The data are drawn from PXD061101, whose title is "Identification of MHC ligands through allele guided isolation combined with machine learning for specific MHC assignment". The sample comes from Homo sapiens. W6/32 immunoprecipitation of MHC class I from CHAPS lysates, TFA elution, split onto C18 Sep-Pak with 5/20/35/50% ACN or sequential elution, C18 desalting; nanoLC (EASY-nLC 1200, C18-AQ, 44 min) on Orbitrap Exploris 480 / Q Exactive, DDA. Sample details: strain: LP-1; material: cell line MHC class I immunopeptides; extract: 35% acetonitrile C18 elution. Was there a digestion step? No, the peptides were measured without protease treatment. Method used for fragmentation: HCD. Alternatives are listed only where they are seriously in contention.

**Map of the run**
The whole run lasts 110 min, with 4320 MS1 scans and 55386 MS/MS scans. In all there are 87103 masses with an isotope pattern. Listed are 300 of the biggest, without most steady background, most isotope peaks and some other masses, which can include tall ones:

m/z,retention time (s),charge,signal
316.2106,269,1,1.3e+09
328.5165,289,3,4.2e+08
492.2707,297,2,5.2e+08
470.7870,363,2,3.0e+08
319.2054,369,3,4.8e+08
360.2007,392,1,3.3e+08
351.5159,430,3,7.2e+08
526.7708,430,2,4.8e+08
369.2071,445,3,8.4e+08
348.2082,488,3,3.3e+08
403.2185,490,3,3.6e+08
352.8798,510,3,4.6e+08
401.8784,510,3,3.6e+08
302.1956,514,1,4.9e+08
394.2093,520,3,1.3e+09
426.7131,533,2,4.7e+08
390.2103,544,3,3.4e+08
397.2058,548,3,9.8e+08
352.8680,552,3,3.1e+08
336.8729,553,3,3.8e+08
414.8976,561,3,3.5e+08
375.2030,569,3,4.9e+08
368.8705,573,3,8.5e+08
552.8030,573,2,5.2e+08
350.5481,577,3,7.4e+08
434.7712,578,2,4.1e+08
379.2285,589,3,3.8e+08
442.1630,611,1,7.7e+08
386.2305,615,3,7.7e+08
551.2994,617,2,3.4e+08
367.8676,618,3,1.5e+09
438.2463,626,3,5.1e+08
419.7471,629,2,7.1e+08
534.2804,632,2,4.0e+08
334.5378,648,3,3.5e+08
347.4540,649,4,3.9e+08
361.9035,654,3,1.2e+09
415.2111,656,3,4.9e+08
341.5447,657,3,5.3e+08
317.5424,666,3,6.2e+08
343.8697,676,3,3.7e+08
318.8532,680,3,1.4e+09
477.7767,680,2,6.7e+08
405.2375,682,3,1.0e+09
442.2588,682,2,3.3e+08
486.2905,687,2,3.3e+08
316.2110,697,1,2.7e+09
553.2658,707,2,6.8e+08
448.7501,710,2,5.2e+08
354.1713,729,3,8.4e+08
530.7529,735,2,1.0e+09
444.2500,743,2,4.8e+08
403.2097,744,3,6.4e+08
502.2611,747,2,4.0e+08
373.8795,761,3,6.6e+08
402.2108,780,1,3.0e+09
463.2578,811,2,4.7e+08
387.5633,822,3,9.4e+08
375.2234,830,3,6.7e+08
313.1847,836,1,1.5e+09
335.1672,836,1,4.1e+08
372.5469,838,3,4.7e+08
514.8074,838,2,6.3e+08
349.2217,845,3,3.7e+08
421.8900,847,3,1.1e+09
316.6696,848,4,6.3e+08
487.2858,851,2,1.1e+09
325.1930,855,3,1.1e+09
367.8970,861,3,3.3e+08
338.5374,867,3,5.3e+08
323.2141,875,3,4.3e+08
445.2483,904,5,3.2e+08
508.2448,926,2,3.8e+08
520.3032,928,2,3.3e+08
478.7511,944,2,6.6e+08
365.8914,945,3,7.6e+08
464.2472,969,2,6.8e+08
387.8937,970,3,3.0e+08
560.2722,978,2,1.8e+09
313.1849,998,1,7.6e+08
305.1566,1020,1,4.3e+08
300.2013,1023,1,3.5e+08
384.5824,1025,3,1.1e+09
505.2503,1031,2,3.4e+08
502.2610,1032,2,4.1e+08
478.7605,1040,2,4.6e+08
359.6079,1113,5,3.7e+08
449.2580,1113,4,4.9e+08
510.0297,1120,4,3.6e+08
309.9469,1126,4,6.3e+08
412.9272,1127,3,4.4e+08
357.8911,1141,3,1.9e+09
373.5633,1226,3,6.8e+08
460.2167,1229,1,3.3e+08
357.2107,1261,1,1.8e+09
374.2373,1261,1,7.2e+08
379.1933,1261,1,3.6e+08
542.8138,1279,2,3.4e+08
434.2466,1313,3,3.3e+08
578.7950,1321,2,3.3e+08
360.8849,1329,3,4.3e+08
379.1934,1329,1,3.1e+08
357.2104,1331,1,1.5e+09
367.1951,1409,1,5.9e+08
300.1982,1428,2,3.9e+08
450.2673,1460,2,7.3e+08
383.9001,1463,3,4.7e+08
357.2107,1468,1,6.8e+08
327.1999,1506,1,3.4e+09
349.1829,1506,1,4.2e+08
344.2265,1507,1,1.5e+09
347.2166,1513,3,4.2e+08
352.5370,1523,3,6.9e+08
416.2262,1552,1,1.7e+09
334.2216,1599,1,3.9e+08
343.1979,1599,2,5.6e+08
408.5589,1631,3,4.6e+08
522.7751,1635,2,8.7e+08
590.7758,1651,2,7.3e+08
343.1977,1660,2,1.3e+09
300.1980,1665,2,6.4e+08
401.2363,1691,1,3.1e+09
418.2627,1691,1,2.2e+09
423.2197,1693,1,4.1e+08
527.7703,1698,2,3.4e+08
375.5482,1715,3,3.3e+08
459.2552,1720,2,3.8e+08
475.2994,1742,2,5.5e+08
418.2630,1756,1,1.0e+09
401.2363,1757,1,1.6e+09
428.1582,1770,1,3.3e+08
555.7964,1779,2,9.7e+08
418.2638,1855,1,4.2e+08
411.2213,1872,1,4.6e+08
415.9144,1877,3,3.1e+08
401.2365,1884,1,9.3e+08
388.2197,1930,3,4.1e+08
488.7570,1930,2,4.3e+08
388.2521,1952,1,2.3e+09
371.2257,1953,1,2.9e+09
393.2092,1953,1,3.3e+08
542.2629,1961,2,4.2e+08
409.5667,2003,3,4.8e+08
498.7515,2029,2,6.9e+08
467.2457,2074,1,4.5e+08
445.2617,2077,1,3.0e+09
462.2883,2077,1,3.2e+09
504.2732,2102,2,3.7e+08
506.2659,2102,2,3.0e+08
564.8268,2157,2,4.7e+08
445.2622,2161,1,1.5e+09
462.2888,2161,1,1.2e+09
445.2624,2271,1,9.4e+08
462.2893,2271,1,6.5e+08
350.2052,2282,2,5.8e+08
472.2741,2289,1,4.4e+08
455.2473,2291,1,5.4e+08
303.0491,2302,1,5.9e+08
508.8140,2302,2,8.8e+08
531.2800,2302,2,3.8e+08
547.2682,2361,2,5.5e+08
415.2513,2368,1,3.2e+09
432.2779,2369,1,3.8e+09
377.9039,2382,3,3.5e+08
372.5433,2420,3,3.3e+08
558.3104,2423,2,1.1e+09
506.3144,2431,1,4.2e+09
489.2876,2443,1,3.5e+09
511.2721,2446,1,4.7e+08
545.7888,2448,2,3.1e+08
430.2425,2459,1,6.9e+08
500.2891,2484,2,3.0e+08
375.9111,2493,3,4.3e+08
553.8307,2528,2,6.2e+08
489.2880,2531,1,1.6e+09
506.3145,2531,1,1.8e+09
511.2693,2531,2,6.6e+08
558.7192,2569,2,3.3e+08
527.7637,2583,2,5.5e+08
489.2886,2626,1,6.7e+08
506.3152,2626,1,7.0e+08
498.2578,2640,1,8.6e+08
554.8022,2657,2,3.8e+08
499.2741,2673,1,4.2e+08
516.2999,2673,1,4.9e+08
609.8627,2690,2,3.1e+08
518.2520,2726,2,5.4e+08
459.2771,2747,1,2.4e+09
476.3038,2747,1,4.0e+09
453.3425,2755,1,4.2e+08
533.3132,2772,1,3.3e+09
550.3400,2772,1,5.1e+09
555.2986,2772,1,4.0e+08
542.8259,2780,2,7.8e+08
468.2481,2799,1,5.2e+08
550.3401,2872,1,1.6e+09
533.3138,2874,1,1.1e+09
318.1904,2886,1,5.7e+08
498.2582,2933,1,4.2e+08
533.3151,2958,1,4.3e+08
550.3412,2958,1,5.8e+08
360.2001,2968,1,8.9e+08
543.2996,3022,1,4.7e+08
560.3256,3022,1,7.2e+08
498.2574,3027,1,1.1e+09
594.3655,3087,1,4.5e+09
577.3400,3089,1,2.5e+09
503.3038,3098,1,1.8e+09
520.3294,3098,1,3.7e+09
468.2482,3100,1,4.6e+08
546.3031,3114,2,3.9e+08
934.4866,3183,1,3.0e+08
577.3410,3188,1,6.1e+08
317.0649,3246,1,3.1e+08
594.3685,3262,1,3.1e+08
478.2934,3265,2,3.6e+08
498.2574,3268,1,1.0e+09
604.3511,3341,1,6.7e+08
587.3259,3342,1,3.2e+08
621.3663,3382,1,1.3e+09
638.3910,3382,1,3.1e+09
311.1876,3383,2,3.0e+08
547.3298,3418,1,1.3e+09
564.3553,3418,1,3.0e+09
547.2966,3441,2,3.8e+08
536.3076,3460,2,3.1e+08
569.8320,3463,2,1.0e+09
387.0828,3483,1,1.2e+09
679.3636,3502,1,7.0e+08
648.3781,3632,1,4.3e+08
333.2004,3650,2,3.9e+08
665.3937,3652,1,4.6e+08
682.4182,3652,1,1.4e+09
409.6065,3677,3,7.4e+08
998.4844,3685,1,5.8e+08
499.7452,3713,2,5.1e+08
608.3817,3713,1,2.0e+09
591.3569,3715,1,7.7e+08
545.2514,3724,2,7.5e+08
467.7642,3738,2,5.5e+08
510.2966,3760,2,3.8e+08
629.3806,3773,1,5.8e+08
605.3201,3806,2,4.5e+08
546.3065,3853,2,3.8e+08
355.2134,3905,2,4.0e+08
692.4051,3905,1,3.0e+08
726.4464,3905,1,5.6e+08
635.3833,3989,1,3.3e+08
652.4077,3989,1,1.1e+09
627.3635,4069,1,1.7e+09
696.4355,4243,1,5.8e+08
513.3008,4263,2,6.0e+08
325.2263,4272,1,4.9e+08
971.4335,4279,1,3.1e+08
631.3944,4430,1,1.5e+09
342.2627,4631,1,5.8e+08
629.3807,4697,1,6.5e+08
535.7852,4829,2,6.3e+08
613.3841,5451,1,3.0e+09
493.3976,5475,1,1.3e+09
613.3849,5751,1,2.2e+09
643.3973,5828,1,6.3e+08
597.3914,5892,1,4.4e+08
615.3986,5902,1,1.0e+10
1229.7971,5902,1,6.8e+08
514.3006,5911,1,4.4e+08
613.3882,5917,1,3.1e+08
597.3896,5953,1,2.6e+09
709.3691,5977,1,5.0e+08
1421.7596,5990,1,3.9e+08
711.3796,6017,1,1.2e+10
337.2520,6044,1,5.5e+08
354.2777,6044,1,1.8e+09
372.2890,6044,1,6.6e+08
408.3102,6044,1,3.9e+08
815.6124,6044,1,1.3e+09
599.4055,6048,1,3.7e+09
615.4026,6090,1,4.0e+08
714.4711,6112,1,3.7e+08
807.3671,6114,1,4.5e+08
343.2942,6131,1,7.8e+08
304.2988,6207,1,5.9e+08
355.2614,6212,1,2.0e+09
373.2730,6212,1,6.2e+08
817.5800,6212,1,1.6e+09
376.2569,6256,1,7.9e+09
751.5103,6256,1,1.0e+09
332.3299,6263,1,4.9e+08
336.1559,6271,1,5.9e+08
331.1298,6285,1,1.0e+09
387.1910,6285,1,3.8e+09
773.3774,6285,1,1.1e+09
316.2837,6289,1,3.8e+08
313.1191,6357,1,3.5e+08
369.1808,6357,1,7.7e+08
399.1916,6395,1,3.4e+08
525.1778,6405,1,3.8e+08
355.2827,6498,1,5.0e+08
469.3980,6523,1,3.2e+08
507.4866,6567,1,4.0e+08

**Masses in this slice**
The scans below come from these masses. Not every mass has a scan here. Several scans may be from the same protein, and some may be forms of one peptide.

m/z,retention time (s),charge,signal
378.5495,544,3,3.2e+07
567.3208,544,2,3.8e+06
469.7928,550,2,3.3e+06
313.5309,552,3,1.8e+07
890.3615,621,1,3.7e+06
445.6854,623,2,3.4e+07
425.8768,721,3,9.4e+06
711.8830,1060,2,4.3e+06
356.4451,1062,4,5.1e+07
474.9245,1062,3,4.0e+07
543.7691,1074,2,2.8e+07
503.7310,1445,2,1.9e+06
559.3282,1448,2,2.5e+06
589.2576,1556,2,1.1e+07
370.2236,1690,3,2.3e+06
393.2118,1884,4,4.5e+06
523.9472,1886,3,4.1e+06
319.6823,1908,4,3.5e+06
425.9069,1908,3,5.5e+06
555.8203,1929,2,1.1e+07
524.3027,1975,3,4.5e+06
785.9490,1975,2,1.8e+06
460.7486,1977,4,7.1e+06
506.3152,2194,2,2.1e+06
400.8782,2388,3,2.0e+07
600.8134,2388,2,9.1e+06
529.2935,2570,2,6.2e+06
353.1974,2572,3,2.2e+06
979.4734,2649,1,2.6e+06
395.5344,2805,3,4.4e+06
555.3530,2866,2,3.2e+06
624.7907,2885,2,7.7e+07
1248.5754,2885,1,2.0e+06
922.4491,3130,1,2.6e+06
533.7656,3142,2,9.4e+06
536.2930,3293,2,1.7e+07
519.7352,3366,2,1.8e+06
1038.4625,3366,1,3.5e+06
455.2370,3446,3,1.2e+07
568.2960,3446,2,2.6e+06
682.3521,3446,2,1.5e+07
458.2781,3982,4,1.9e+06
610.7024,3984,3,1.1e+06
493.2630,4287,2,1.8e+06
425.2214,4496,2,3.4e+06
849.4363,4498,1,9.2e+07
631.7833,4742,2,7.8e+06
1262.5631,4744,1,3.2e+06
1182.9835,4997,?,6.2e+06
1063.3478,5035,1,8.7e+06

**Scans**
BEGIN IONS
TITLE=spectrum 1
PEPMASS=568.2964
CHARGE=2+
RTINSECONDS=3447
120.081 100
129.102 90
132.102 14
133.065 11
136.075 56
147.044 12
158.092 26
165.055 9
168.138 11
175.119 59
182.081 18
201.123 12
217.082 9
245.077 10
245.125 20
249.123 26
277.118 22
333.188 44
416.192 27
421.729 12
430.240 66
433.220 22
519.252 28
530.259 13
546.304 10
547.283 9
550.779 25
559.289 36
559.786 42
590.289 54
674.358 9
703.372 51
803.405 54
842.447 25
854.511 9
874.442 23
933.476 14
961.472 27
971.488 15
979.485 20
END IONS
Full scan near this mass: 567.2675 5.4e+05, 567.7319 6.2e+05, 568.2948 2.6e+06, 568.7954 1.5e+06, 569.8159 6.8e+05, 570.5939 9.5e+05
Likeliest peptide: FERIAGEASR
Probability correct: 99%
Protein: Histone H2B type 1-D (H2BC5, P58876) (or a close relative)
Peak annotations:
175.119 y1
333.188 y3
519.252 y5
590.289 y6
703.372 y7
430.240 y8++
277.118 b2
433.220 b3
546.304 b4
674.358 b6
803.405 b7
874.442 b8
961.472 b9
158.092 y1-NH3
245.125 y2-NH3
842.447 y8-NH3
421.729 y8-NH3++
971.488 y9-NH3
416.192 b3-NH3
249.123 a2
933.476 a9
559.289 precursor-H2O++
559.786 precursor-NH3++
120.081 immonium F

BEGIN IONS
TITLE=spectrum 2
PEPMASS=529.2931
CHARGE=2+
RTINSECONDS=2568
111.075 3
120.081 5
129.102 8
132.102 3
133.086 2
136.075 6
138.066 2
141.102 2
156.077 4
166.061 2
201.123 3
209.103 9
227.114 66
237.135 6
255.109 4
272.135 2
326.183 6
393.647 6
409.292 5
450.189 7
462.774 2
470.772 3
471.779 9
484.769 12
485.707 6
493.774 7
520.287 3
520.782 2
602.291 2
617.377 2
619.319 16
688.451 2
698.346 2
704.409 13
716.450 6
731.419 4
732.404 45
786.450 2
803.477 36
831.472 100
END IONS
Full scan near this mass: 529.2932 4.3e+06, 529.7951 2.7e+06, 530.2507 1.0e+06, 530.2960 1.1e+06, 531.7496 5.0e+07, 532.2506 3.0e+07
Likeliest peptide: DRYLAIVHA
Probability correct: 99%
Protein: C-C chemokine receptor type 4 (CCR4, P51679) (or a close relative)
Peak annotations:
227.114 y2
326.183 y3
786.450 y7
471.779 y8++
272.135 b2
619.319 b5
732.404 b6
831.472 b7
484.769 b8++
209.103 y2-H2O
255.109 b2-NH3
602.291 b5-NH3
704.409 a6
803.477 a7
520.287 precursor-H2O++
520.782 precursor-NH3++
237.135 VH internal
136.075 immonium Y

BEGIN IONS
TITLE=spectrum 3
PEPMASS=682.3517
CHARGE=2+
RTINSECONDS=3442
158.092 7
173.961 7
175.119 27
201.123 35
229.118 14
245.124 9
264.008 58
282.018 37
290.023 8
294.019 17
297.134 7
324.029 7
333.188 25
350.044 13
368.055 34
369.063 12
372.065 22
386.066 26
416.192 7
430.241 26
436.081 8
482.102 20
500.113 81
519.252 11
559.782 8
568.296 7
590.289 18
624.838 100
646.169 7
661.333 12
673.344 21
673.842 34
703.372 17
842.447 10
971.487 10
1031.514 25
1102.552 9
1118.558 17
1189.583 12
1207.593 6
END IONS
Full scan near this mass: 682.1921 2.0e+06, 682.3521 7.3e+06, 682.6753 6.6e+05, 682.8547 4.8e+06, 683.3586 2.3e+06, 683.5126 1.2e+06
Against scan 1, the neutral mass is about 228.11 Da heavier. The peaks in common include scan 1's y1, y3, y5, y6, y7 and y8++. Shifted by that mass: that scan's b3 to 661.333 (b5 here), b7 to 1031.514 (b9 here), b8 to 1102.552 (b10 here), b9 to 1189.583 (b11 here).
Likeliest peptide: DIFERIAGEASR
Probability correct: 99%
Protein: Histone H2B type 1-D (H2BC5, P58876) (or a close relative)
Peak annotations:
175.119 y1
333.188 y3
519.252 y5
590.289 y6
703.372 y7
430.241 y8++
568.296 y10++
624.838 y11++
229.118 b2
661.333 b5
1031.514 b9
1102.552 b10
1189.583 b11
158.092 y1-NH3
245.124 y2-NH3
842.447 y8-NH3
971.487 y9-NH3
1118.558 y10-NH3
559.782 y10-NH3++
201.123 a2
673.344 precursor-H2O++
673.842 precursor-NH3++

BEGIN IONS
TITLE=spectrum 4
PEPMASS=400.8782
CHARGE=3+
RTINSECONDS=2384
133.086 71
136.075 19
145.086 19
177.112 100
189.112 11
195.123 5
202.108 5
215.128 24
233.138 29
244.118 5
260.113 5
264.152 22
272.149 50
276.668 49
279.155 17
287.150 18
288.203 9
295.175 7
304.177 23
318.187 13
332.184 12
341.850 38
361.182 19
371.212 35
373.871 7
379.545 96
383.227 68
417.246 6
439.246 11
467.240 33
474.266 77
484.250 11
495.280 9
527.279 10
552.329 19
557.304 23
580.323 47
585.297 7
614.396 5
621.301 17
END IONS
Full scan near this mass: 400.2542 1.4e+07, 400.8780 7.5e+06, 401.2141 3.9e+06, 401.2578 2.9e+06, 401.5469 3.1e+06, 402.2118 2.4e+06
Likeliest peptide: FRYLM(+15.99)GERL
Probability correct: 99%
Protein: L-lactate dehydrogenase A chain (LDHA, P00338)
Peak annotations:
288.203 y2
417.246 y3
474.266 y4
621.301 y5
527.279 y8++
304.177 b2
467.240 b3
580.323 b4
557.304 y5-CH4SO
495.280 y8-CH4SO++
287.150 b2-NH3
439.246 a3
552.329 a4
379.545 precursor-CH4SO+++
136.075 immonium Y

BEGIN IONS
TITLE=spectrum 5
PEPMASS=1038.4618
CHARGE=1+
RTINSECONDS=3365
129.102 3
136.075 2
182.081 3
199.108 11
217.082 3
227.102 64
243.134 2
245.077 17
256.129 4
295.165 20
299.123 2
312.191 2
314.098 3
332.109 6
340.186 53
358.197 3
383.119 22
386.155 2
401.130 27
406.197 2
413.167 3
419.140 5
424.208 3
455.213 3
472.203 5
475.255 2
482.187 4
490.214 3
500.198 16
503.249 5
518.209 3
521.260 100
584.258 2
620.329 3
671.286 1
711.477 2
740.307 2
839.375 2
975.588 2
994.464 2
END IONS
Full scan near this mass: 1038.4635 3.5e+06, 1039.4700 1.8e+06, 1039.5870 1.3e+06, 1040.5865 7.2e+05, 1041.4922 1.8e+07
Likeliest peptide: DESSVPELY
Probability correct: 99%
Protein: Fibronectin type-III domain-containing protein 3A (FNDC3A, Q9Y2H6)
Peak annotations:
182.081 y1
295.165 y2
424.208 y3
521.260 y4
620.329 y5
245.077 b2
332.109 b3
419.140 b4
518.209 b5
406.197 y3-H2O
503.249 y4-H2O
401.130 b4-H2O
500.198 b5-H2O
839.375 b8-H2O
217.082 a2
490.214 a5
199.108 PE-CO internal
227.102 PE internal
243.134 EL internal
340.186 PEL internal
136.075 immonium Y

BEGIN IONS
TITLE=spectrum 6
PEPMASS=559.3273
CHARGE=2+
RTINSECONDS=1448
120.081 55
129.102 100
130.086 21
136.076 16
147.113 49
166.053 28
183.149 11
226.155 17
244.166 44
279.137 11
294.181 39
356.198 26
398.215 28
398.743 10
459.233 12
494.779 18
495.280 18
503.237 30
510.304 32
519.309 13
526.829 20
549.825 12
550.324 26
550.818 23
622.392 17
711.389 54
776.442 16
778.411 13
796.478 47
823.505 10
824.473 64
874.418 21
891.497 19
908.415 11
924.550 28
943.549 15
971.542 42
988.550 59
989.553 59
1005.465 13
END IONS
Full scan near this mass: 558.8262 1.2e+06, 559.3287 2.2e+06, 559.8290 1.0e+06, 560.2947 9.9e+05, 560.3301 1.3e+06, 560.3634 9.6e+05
Likeliest peptide: VQRNVNIFK
Probability correct: 90%
Protein: L-lactate dehydrogenase A chain (LDHA, P00338)
Peak annotations:
147.113 y1
294.181 y2
711.389 b6
356.198 b6++
824.473 b7
971.542 b8
129.102 y1-H2O
130.086 y1-NH3
796.478 a7
943.549 a8
550.324 precursor-H2O++
550.818 precursor-NH3++
120.081 immonium F

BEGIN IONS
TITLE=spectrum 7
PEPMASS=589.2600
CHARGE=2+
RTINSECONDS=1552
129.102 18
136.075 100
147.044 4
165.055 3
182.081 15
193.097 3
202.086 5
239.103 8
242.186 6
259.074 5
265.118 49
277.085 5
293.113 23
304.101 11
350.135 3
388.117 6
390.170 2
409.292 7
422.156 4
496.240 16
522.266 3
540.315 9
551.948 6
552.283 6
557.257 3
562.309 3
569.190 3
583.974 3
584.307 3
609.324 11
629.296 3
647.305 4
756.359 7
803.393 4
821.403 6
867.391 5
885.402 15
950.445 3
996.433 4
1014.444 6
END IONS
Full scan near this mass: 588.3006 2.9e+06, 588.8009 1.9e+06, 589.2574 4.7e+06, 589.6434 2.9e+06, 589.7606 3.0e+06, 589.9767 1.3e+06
Likeliest peptide: YEEM(+15.99)LKEGY
Probability correct: 99%
Protein: RING finger and CHY zinc finger domain-containing protein 1 (RCHY1, Q96PM5)
Peak annotations:
182.081 y1
239.103 y2
496.240 y4
609.324 y5
756.359 y6
885.402 y7
1014.444 y8
293.113 b2
422.156 b3
569.190 b4
996.433 b8
350.135 y3-H2O
821.403 y7-CH4SO
867.391 y7-H2O
950.445 y8-CH4SO
265.118 a2
557.257 precursor-CH4SO++
242.186 LK internal
259.074 EM(+15.99)-H2O internal
277.085 EM(+15.99) internal
390.170 EM(+15.99)L internal
136.075 immonium Y

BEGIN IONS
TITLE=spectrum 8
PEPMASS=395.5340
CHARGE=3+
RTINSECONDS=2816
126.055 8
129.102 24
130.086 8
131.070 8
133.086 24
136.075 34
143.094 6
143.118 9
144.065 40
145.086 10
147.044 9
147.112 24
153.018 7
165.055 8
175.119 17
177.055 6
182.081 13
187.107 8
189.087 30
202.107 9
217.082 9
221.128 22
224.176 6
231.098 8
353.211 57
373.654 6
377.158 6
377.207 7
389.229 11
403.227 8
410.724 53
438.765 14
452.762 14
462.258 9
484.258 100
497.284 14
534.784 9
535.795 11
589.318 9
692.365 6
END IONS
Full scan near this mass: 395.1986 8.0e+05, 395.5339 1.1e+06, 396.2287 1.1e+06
Likeliest peptide: no confident match

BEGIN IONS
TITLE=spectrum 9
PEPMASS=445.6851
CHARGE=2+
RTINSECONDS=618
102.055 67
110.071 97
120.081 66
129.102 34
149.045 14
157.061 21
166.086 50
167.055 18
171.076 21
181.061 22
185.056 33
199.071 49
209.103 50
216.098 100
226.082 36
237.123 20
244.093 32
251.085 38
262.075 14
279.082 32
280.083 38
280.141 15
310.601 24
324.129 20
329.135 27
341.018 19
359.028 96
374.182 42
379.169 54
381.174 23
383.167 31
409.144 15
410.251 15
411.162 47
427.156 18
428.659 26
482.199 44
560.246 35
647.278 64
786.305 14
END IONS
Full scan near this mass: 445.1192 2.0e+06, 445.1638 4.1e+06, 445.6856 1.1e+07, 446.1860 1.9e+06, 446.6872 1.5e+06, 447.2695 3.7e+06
Likeliest peptide: NESDAHAF
Probability correct: 90%
Protein: Myeloid leukemia factor 1 (MLF1, P58340)
Peak annotations:
166.086 y1
237.123 y2
374.182 y3
560.246 y5
647.278 y6
244.093 b2
226.082 b2-H2O
216.098 a2
280.141 AHA internal
324.129 DAH internal
411.162 SDAH internal
102.055 immonium E
110.071 immonium H
120.081 immonium F

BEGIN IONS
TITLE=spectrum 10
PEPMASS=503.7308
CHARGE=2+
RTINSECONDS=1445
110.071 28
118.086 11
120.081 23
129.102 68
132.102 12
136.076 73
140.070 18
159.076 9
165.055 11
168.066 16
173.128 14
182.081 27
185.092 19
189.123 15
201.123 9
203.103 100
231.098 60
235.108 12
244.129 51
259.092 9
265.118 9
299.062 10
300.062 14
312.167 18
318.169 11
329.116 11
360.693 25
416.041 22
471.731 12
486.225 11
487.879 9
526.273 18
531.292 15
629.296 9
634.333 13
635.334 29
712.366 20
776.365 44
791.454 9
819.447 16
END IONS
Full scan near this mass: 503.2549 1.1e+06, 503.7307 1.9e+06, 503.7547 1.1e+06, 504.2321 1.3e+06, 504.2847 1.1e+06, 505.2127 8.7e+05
Likeliest peptide: TEFKATM(+15.99)Y
Probability correct: 99%
Protein: Interferon-induced protein with tetratricopeptide repeats 3 (IFIT3, O14879)
Peak annotations:
182.081 y1
329.116 y2
629.296 y5
776.365 y6
231.098 b2
265.118 y2-CH4SO
712.366 y6-CH4SO
203.103 a2
471.731 precursor-CH4SO++
120.081 immonium F
136.076 immonium Y

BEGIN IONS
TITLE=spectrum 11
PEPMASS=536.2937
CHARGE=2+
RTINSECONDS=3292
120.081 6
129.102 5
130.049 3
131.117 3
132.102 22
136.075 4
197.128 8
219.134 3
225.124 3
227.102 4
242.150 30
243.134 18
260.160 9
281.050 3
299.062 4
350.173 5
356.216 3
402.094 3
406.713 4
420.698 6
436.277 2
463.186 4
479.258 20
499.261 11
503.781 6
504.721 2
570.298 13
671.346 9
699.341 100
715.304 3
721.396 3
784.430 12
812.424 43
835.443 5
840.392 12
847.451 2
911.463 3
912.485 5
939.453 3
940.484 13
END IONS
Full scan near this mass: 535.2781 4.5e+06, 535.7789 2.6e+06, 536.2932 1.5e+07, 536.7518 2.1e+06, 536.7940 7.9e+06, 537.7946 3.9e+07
Likeliest peptide: NRLDAELQL
Probability correct: 99%
Protein: Coiled-coil alpha-helical rod protein 1 (CCHCR1, Q8TD31)
Peak annotations:
132.102 y1
260.160 y2
499.261 b4
570.298 b5
699.341 b6
350.173 b6++
812.424 b7
406.713 b7++
940.484 b8
242.150 y2-H2O
243.134 y2-NH3
356.216 y3-NH3
671.346 a6
784.430 a7
912.485 a8

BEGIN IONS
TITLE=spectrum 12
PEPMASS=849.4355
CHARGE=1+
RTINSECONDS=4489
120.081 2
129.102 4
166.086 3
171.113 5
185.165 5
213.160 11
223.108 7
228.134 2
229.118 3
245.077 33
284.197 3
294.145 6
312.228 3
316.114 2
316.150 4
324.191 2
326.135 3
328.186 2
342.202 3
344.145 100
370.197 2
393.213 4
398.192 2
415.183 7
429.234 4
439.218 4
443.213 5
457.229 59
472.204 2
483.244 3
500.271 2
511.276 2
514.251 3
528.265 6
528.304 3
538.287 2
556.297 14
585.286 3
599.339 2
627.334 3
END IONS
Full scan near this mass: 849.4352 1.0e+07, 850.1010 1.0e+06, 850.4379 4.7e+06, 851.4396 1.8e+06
Likeliest peptide: DEVLVAGF
Probability correct: 99%
Protein: Small ribosomal subunit protein uS12 (RPS23, P62266)
Peak annotations:
166.086 y1
223.108 y2
294.145 y3
393.213 y4
245.077 b2
344.145 b3
457.229 b4
556.297 b5
627.334 b6
439.218 b4-H2O
538.287 b5-H2O
316.150 a3
429.234 a4
528.304 a5
599.339 a6
171.113 VA internal
185.165 VL-CO internal
213.160 VL internal
228.134 VAG internal
229.118 EV internal
284.197 LVA internal
312.228 VLV internal
324.191 EVL-H2O internal
342.202 EVL internal
120.081 immonium F

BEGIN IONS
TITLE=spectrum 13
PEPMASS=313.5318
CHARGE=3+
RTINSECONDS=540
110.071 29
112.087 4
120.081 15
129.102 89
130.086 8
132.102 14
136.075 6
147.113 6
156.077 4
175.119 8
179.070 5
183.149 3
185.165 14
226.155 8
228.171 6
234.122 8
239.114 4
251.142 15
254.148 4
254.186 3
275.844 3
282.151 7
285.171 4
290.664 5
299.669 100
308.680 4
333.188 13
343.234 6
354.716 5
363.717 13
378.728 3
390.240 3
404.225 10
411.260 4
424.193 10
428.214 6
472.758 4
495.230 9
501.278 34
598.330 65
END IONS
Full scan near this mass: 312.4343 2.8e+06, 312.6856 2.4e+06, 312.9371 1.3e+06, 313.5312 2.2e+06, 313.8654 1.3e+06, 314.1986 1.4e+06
Likeliest peptide: IVKPPASAR
Probability correct: 99%
Protein: Tubulin monoglutamylase TTLL4 (TTLL4, Q14679)
Peak annotations:
175.119 y1
333.188 y3
404.225 y4
501.278 y5
251.142 y5++
598.330 y6
299.669 y6++
363.717 y7++
290.664 y6-H2O++
185.165 a2
226.155 KP internal
228.171 VK internal
112.087 immonium R-NH3

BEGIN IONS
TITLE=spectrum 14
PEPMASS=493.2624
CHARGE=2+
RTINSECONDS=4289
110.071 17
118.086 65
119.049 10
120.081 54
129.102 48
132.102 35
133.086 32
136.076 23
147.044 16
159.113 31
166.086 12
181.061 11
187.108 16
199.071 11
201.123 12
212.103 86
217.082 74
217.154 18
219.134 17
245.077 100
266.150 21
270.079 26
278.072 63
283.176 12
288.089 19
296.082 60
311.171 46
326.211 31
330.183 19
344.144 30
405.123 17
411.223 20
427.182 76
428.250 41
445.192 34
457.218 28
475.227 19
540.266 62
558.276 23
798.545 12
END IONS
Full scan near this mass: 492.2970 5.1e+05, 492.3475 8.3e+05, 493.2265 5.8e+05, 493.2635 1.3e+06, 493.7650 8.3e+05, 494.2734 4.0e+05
Likeliest peptide: DEVTLPNVV
Probability correct: 99%
Protein: Histidine protein methyltransferase 1 homolog (METTL18, O95568)
Peak annotations:
118.086 y1
217.154 y2
428.250 y4
245.077 b2
344.144 b3
445.192 b4
558.276 b5
411.223 y4-NH3
427.182 b4-H2O
540.266 b5-H2O
217.082 a2
201.123 VT internal
212.103 PN internal
311.171 PNV internal

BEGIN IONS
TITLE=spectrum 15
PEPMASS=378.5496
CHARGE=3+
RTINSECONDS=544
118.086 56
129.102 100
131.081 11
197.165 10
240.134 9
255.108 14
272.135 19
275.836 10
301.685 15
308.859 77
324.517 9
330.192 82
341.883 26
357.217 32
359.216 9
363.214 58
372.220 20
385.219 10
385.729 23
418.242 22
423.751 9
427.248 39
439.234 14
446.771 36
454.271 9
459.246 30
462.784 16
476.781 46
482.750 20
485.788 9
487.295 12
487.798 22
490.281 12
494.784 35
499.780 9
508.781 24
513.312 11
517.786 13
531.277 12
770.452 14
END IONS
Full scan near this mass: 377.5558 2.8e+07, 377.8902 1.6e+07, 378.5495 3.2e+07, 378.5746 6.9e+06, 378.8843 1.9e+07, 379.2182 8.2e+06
Likeliest peptide: DRLKEKM(+15.99)VV
Probability correct: 99%
Protein: V-type proton ATPase subunit d 1 (ATP6V0D1, P61421)
Peak annotations:
118.086 y1
272.135 b2
385.219 b3
513.312 b4
770.452 b6
385.729 b6++
459.246 b7++
508.781 b8++
255.108 b2-NH3
499.780 b8-H2O++
357.217 precursor-CH4SO+++

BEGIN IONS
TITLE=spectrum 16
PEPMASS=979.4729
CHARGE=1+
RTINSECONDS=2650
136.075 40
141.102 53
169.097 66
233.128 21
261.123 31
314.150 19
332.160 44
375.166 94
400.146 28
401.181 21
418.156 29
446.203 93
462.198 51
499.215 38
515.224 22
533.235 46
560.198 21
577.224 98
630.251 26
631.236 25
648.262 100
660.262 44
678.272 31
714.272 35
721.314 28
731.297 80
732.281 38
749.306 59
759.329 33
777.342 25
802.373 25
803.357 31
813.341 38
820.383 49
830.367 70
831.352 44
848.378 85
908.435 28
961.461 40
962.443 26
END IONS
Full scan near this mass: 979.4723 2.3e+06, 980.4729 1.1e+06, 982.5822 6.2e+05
Likeliest peptide: APYNSDTVL
Probability correct: 99%
Protein: Lysine-specific histone demethylase 1A (KDM1A, O60341)
Peak annotations:
908.435 y8
169.097 b2
332.160 b3
446.203 b4
533.235 b5
648.262 b6
749.306 b7
848.378 b8
515.224 b5-H2O
630.251 b6-H2O
631.236 b6-NH3
731.297 b7-H2O
732.281 b7-NH3
830.367 b8-H2O
831.352 b8-NH3
141.102 a2
721.314 a7
820.383 a8
961.461 precursor-H2O
962.443 precursor-NH3
233.128 PY-CO internal
261.123 PY internal
375.166 PYN internal
418.156 NSDT internal
462.198 PYNS internal
577.224 PYNSD internal
678.272 PYNSDT internal
136.075 immonium Y

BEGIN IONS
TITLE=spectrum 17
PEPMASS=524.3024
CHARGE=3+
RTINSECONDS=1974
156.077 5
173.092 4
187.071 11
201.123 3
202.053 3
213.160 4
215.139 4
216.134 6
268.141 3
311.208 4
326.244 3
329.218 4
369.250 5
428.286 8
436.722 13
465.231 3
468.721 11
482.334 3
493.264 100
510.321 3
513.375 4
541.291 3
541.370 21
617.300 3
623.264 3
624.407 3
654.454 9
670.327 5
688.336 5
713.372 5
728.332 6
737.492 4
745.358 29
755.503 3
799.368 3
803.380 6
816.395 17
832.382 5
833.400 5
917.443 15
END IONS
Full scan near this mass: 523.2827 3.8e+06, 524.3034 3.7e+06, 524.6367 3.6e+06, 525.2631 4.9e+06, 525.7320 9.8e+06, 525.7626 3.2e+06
Likeliest peptide: SKLVIITAGARQQEG
Probability correct: 99%
Protein: L-lactate dehydrogenase A chain (LDHA, P00338)
Peak annotations:
617.300 y5
688.336 y6
745.358 y7
816.395 y8
917.443 y9
216.134 b2
329.218 b3
428.286 b4
541.370 b5
654.454 b6
755.503 b7
187.071 y2-H2O
670.327 y6-H2O
728.332 y7-NH3
799.368 y8-NH3
311.208 b3-H2O
737.492 b7-H2O
369.250 b7-H2O++
513.375 a5
173.092 TA internal
213.160 LV internal
215.139 IT internal
326.244 LVI internal

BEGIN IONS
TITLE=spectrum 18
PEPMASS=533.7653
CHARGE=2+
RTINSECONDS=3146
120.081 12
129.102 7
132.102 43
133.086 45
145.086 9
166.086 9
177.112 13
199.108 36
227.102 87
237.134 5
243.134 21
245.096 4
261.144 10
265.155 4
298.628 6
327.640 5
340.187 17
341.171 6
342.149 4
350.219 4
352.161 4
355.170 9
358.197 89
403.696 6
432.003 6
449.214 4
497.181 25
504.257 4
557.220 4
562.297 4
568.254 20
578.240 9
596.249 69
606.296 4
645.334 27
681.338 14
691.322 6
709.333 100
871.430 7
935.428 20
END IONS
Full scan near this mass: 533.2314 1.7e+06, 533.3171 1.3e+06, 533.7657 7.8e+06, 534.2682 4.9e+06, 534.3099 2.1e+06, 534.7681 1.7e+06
Likeliest peptide: M(+15.99)PDHVIPEI
Probability correct: 99%
Protein: Probable ATP-dependent RNA helicase DHX40 (DHX40, Q8IX18)
Peak annotations:
132.102 y1
261.144 y2
358.197 y3
245.096 b2
497.181 b4
596.249 b5
298.628 b5++
709.333 b6
355.170 b6++
403.696 b7++
935.428 b8
243.134 y2-H2O
340.187 y3-H2O
578.240 b5-H2O
645.334 b6-CH4SO
691.322 b6-H2O
871.430 b8-CH4SO
568.254 a5
681.338 a6
199.108 PE-CO internal
227.102 PE internal
237.134 HV internal
350.219 HVI internal
352.161 DHV internal
449.214 PDHV internal
562.297 PDHVI internal

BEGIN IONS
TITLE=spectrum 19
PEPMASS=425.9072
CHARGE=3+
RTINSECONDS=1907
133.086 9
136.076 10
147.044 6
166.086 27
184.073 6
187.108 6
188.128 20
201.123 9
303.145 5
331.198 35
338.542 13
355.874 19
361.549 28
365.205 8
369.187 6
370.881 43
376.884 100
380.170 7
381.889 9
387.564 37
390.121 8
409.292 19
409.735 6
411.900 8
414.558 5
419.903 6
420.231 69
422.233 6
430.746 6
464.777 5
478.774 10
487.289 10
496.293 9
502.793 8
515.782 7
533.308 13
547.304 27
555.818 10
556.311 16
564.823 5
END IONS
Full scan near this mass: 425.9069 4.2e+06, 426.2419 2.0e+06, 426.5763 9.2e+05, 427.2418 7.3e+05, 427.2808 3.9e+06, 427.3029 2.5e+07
Likeliest peptide: DRYLRRLHF
Probability correct: 99%
Protein: snRNA-activating protein complex subunit 4 (SNAPC4, Q5SXM2)
Peak annotations:
166.086 y1
303.145 y2
502.793 y7++
387.564 y8+++
430.746 b6++
487.289 b7++
555.818 b8++
422.233 b6-NH3++
478.774 b7-NH3++
547.304 b8-NH3++
419.903 precursor-H2O+++
420.231 precursor-NH3+++
136.076 immonium Y

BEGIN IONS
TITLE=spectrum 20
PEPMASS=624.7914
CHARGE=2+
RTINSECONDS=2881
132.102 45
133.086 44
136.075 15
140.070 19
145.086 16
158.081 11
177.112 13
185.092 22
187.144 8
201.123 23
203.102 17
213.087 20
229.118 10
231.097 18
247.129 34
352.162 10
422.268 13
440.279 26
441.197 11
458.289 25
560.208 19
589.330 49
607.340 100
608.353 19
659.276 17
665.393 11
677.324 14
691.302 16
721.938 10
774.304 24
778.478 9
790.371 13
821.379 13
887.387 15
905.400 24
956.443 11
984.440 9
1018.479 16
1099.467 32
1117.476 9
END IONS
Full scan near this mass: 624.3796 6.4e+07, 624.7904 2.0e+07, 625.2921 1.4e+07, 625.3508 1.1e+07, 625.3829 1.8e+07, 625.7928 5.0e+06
Likeliest peptide: ETIDVHSGYDI
Probability correct: 99%
Protein: Methylsterol monooxygenase 1 (MSMO1, Q15800)
Peak annotations:
132.102 y1
247.129 y2
691.302 y6
790.371 y7
905.400 y8
1018.479 y9
231.097 b2
1117.476 b10
229.118 y2-H2O
887.387 y8-H2O
213.087 b2-H2O
441.197 b4-H2O
677.324 b6-H2O
821.379 b8-H2O
984.440 b9-H2O
1099.467 b10-H2O
203.102 a2
352.162 DVH internal
136.075 immonium Y

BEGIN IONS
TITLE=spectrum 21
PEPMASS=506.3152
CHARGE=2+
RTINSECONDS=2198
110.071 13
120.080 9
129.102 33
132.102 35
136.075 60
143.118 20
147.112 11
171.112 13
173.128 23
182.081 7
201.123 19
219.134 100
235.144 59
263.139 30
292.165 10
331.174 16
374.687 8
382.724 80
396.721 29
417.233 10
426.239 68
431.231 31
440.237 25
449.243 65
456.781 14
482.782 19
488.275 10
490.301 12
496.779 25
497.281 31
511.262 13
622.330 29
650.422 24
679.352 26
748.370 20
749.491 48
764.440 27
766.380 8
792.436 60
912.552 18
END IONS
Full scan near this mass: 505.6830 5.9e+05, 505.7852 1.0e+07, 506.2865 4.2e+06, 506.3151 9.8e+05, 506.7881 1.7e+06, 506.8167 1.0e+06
Likeliest peptide: VYVYKVLK
Probability correct: 98%
Protein: Histone H2B type 1-D (H2BC5, P58876) (or a close relative)
Peak annotations:
147.112 y1
650.422 y5
749.491 y6
912.552 y7
456.781 y7++
263.139 b2
129.102 y1-H2O
235.144 a2
490.301 VYKV internal
136.075 immonium Y

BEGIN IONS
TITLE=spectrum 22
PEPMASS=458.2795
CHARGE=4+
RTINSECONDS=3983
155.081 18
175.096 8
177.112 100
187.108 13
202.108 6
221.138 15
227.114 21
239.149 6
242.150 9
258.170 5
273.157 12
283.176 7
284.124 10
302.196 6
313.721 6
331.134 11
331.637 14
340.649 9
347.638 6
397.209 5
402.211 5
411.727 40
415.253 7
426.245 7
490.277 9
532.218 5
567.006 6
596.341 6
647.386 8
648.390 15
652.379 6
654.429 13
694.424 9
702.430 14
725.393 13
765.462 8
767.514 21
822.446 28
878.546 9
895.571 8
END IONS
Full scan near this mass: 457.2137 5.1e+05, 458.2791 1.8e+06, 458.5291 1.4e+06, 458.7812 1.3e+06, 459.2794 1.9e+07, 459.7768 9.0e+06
Likeliest peptide: IQTAVRLLLPGELAKHA
Probability correct: 90%
Protein: Histone H2B type 1-D (H2BC5, P58876) (or a close relative)
Peak annotations:
227.114 y2
426.245 y4
725.393 y7
822.446 y8
411.727 y8++
242.150 b2
895.571 b8
397.209 b4-NH3
652.379 b6-NH3
765.462 b7-NH3
878.546 b8-NH3
694.424 b13-NH3++
284.124 PGE internal
596.341 PGELAK internal

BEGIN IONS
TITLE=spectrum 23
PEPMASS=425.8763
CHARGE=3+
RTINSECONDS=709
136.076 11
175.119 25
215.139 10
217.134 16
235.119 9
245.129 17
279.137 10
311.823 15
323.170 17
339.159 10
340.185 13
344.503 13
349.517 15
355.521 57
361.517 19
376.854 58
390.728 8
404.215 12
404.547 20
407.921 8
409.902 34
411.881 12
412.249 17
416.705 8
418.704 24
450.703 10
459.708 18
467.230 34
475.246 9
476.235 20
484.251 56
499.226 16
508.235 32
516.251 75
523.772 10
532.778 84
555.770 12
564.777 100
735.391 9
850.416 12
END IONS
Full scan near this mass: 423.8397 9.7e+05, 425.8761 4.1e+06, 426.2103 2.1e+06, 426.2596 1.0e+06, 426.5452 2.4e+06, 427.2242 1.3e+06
Likeliest peptide: FPHRSEKDM(+15.99)L
Probability correct: 90%
Protein: CCR4-NOT transcription complex subunit 2 (CNOT2, Q9NZN8)
Peak annotations:
279.137 y2
516.251 y8++
344.503 y8+++
564.777 y9++
376.854 y9+++
245.129 b2
215.139 y2-CH4SO
484.251 y8-CH4SO++
532.778 y9-CH4SO++
555.770 y9-H2O++
217.134 a2
404.547 precursor-CH4SO+++
735.391 PHRSEK internal

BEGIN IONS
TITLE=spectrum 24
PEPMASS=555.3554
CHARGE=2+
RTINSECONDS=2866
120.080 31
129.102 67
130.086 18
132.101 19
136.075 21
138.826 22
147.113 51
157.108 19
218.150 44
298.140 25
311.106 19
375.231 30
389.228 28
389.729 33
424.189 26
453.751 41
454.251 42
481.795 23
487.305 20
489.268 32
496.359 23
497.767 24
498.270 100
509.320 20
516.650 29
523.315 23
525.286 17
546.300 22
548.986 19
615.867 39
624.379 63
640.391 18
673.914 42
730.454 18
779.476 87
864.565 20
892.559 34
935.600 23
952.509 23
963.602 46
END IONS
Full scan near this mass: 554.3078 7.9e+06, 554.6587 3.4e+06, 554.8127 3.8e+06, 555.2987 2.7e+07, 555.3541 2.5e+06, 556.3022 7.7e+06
Likeliest peptide: RLLLPGELAK
Probability correct: 90%
Protein: Histone H2B type 1-D (H2BC5, P58876) (or a close relative)
Peak annotations:
147.113 y1
218.150 y2
496.359 b4
779.476 b7
892.559 b8
963.602 b9
129.102 y1-H2O
130.086 y1-NH3
864.565 a8
935.600 a9

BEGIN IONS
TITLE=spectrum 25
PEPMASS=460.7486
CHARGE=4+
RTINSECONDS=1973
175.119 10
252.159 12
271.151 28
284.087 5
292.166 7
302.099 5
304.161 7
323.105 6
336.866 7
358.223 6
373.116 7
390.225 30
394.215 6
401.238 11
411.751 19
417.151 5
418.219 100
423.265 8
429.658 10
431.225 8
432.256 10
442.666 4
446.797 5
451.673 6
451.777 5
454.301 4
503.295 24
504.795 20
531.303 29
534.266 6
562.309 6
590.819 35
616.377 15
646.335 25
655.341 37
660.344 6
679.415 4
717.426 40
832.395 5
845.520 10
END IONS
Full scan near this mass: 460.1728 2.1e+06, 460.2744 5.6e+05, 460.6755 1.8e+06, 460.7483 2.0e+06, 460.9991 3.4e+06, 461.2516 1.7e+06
Likeliest peptide: RNFIEGDYKTIAKER
Probability correct: 99%
Protein: Endophilin-B1 (SH3GLB1, Q9Y371)
Peak annotations:
175.119 y1
304.161 y2
432.256 y3
503.295 y4
616.377 y5
717.426 y6
845.520 y7
423.265 y7++
504.795 y8++
336.866 y8+++
562.309 y9++
590.819 y10++
394.215 y10+++
655.341 y11++
271.151 b2
418.219 b3
531.303 b4
660.344 b5
832.395 b7
646.335 y11-H2O++
390.225 a3
284.087 EGD-H2O internal
292.166 YK internal
302.099 EGD internal

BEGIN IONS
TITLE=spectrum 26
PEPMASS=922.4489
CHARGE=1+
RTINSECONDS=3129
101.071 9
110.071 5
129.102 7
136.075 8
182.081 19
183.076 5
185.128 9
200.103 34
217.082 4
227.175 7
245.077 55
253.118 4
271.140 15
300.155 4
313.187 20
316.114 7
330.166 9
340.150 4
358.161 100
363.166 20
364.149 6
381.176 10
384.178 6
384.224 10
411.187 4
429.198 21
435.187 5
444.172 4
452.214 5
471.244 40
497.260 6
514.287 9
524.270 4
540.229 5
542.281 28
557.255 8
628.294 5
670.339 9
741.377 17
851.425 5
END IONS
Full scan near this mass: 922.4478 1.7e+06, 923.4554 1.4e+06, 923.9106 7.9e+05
Likeliest peptide: DEILAQAY
Probability correct: 99%
Protein: Separin (ESPL1, Q14674)
Peak annotations:
182.081 y1
253.118 y2
381.176 y3
452.214 y4
245.077 b2
358.161 b3
471.244 b4
542.281 b5
670.339 b6
741.377 b7
363.166 y3-H2O
435.187 y4-NH3
524.270 b5-H2O
217.082 a2
330.166 a3
514.287 a5
185.128 LA internal
200.103 AQ internal
227.175 IL internal
271.140 AQA internal
313.187 LAQ internal
384.224 LAQA internal
101.071 immonium Q
136.075 immonium Y

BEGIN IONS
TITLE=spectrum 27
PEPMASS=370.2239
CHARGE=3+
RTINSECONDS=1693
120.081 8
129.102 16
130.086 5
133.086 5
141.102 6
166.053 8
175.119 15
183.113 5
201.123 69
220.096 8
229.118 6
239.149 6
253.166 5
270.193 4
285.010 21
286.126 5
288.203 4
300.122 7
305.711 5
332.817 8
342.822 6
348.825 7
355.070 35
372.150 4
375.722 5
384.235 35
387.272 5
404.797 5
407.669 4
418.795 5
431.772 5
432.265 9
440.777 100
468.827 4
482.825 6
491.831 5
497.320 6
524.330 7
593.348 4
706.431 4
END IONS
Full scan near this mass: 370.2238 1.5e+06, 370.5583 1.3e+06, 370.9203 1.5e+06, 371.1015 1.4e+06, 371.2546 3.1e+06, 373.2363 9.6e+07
Likeliest peptide: DLLSRHVIR
Probability correct: 99%
Protein: Separin (ESPL1, Q14674)
Peak annotations:
175.119 y1
288.203 y2
387.272 y3
524.330 y4
384.235 y6++
440.777 y7++
497.320 y8++
229.118 b2
270.193 y2-H2O
375.722 y6-NH3++
431.772 y7-H2O++
432.265 y7-NH3++
201.123 a2

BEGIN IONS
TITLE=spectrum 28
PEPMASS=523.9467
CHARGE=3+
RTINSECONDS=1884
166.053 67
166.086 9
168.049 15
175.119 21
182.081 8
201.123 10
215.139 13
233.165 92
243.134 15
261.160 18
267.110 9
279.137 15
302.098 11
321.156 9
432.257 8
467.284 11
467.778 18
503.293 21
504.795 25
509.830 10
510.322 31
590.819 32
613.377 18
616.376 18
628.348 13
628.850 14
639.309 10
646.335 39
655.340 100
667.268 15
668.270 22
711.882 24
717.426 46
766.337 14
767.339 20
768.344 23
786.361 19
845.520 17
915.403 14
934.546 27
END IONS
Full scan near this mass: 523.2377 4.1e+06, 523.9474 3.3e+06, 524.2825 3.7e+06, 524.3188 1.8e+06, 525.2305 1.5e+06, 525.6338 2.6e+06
Against scan 25, this peptide measures about 270.15 Da lighter. Recurring here: scan 25's y3, y4, y5, y6, y7, y8++, y10++ and y11++. Shifted by that mass: that scan's b4 to 261.160 (b2 here).
Likeliest peptide: FIEGDYKTIAKER
Probability correct: 99%
Protein: Endophilin-B1 (SH3GLB1, Q9Y371)
Peak annotations:
175.119 y1
432.257 y3
503.293 y4
616.376 y5
717.426 y6
845.520 y7
504.795 y8++
590.819 y10++
655.340 y11++
711.882 y12++
261.160 b2
646.335 y11-H2O++
233.165 a2
215.139 TI internal
243.134 IE internal
302.098 EGD internal

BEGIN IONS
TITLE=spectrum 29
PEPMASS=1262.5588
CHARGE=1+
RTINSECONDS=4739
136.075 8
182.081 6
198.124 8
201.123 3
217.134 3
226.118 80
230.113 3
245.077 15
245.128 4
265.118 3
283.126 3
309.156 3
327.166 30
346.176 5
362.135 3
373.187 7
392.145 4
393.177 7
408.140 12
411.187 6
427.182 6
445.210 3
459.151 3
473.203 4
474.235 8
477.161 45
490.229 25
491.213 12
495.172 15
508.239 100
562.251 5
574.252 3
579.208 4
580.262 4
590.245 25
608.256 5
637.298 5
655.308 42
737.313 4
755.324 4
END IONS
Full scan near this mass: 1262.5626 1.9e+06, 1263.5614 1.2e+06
Likeliest peptide: DEYSIFPQTY
Probability correct: 99%
Protein: GTP-binding protein Rheb (RHEB, Q15382)
Peak annotations:
182.081 y1
283.126 y2
411.187 y3
508.239 y4
655.308 y5
245.077 b2
408.140 b3
495.172 b4
608.256 b5
755.324 b6
265.118 y2-H2O
393.177 y3-H2O
490.229 y4-H2O
637.298 y5-H2O
590.245 b5-H2O
737.313 b6-H2O
580.262 a5
198.124 PQ-CO internal
201.123 SI internal
217.134 FP-CO internal
226.118 PQ internal
230.113 QT internal
245.128 FP internal
309.156 PQT-H2O internal
327.166 PQT internal
373.187 FPQ internal
474.235 FPQT internal
136.075 immonium Y

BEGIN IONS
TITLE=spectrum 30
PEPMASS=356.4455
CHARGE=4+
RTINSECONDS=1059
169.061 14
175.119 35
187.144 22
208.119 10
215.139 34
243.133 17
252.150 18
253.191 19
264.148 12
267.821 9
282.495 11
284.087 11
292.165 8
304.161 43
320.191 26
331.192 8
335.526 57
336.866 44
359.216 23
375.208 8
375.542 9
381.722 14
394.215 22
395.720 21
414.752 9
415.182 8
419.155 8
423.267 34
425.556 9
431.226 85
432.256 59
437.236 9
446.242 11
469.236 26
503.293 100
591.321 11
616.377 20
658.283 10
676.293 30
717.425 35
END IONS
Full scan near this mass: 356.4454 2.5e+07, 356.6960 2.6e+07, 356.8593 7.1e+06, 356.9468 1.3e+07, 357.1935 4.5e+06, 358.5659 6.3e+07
Relative to scan 28, this peptide measures about 147.07 Da lighter. The peaks in common include scan 28's y1, y3, y4, y5 and y6.
Likeliest peptide: IEGDYKTIAKER
Probability correct: 99%
Protein: Endophilin-B1 (SH3GLB1, Q9Y371)
Peak annotations:
175.119 y1
304.161 y2
432.256 y3
503.293 y4
252.150 y4++
616.377 y5
717.425 y6
359.216 y6++
423.267 y7++
336.866 y8+++
375.208 y9+++
394.215 y10+++
243.133 b2
415.182 b4
208.119 y3-NH3++
414.752 y7-NH3++
215.139 a2
292.165 YK internal
375.542 y9+++ M+1

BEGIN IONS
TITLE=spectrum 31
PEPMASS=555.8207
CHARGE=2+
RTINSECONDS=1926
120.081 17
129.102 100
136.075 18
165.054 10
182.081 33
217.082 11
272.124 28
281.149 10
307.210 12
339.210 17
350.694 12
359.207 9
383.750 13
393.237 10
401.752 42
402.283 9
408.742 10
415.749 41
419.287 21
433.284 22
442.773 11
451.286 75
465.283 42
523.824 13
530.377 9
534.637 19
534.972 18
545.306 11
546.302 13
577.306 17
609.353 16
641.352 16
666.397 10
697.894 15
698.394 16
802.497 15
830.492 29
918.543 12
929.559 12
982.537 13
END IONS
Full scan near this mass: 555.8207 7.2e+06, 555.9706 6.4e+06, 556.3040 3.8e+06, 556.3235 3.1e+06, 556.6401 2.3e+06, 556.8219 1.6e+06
Likeliest peptide: KTLRAM(+15.99)LVY
Probability correct: 99%
Protein: Mitogen-activated protein kinase kinase kinase 1 (MAP3K1, Q13233)
Peak annotations:
182.081 y1
281.149 y2
982.537 y8
359.207 b6++
830.492 b7
415.749 b7++
929.559 b8
465.283 b8++
918.543 y8-CH4SO
350.694 b6-NH3++
802.497 a7
523.824 precursor-CH4SO++
136.075 immonium Y

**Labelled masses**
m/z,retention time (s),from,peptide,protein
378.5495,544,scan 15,DRLKEKM(+15.99)VV,ATP6V0D1
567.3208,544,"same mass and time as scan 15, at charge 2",DRLKEKM(+15.99)VV,ATP6V0D1
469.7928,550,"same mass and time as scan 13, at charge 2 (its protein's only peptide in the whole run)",IVKPPASAR,TTLL4 (rests on one peptide)
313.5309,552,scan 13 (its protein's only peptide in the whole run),IVKPPASAR,TTLL4 (rests on one peptide)
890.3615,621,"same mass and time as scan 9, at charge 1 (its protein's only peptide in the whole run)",NESDAHAF,MLF1 (rests on one peptide)
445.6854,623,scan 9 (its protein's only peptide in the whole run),NESDAHAF,MLF1 (rests on one peptide)
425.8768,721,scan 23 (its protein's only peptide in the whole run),FPHRSEKDM(+15.99)L,CNOT2 (rests on one peptide)
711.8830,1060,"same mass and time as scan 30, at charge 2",IEGDYKTIAKER,SH3GLB1
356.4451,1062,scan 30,IEGDYKTIAKER,SH3GLB1
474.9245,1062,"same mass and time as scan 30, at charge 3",IEGDYKTIAKER,SH3GLB1
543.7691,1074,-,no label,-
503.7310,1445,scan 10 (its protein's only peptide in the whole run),TEFKATM(+15.99)Y,IFIT3 (rests on one peptide)
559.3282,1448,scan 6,VQRNVNIFK,LDHA
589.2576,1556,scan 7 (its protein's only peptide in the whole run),YEEM(+15.99)LKEGY,RCHY1 (rests on one peptide)
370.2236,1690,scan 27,DLLSRHVIR,ESPL1
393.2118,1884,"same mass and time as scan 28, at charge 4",FIEGDYKTIAKER,SH3GLB1
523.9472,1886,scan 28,FIEGDYKTIAKER,SH3GLB1
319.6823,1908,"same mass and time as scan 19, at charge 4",DRYLRRLHF,SNAPC4
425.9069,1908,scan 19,DRYLRRLHF,SNAPC4
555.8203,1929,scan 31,KTLRAM(+15.99)LVY,MAP3K1
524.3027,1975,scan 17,SKLVIITAGARQQEG,LDHA
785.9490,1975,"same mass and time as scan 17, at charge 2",SKLVIITAGARQQEG,LDHA
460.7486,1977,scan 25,RNFIEGDYKTIAKER,SH3GLB1
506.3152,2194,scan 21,VYVYKVLK,H2BC5 (or a close relative)
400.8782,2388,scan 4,FRYLM(+15.99)GERL,LDHA
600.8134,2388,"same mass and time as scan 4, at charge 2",FRYLM(+15.99)GERL,LDHA
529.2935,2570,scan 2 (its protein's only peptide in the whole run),DRYLAIVHA,CCR4 (or a close relative) (rests on one peptide)
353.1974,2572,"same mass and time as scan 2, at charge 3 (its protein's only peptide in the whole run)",DRYLAIVHA,CCR4 (or a close relative) (rests on one peptide)
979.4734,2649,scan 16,APYNSDTVL,KDM1A
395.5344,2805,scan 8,no label,-
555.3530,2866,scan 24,RLLLPGELAK,H2BC5 (or a close relative)
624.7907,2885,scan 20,ETIDVHSGYDI,MSMO1
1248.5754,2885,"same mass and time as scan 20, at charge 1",ETIDVHSGYDI,MSMO1
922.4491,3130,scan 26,DEILAQAY,ESPL1
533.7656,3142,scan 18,M(+15.99)PDHVIPEI,DHX40
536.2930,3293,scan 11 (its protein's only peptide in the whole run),NRLDAELQL,CCHCR1 (rests on one peptide)
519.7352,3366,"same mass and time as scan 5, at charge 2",DESSVPELY,FNDC3A
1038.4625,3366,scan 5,DESSVPELY,FNDC3A
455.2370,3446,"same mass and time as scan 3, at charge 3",DIFERIAGEASR,H2BC5 (or a close relative)
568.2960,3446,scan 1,FERIAGEASR,H2BC5 (or a close relative)
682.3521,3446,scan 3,DIFERIAGEASR,H2BC5 (or a close relative)
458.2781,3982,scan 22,IQTAVRLLLPGELAKHA,H2BC5 (or a close relative)
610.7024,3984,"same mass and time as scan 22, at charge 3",IQTAVRLLLPGELAKHA,H2BC5 (or a close relative)
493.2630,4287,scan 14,DEVTLPNVV,METTL18
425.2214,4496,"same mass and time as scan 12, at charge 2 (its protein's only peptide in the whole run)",DEVLVAGF,RPS23 (rests on one peptide)
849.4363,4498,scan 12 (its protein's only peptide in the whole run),DEVLVAGF,RPS23 (rests on one peptide)
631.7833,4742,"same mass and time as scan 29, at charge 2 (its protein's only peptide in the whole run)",DEYSIFPQTY,RHEB (rests on one peptide)
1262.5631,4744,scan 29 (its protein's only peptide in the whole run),DEYSIFPQTY,RHEB (rests on one peptide)
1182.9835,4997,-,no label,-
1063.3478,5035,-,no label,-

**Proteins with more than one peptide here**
- Scans 1, 3, 21, 22 and 24: 5 peptides of Histone H2B type 1-D (H2BC5, P58876). These scans cover residues 40-47, 69-80 and 95-111 of its 126 residues. Each could also come from a close relative.
- Scans 4, 6 and 17: 3 peptides of L-lactate dehydrogenase A chain (LDHA, P00338). These scans cover residues 89-103, 110-118 and 170-178 of its 332 residues.
- Scans 25, 28 and 30: 3 peptides of Endophilin-B1 (SH3GLB1, Q9Y371). These scans cover residues 148-162 of its 365 residues.
- Scans 26 and 27: 2 peptides of Separin (ESPL1, Q14674). These scans cover residues 222-230 and 1220-1227 of its 2120 residues.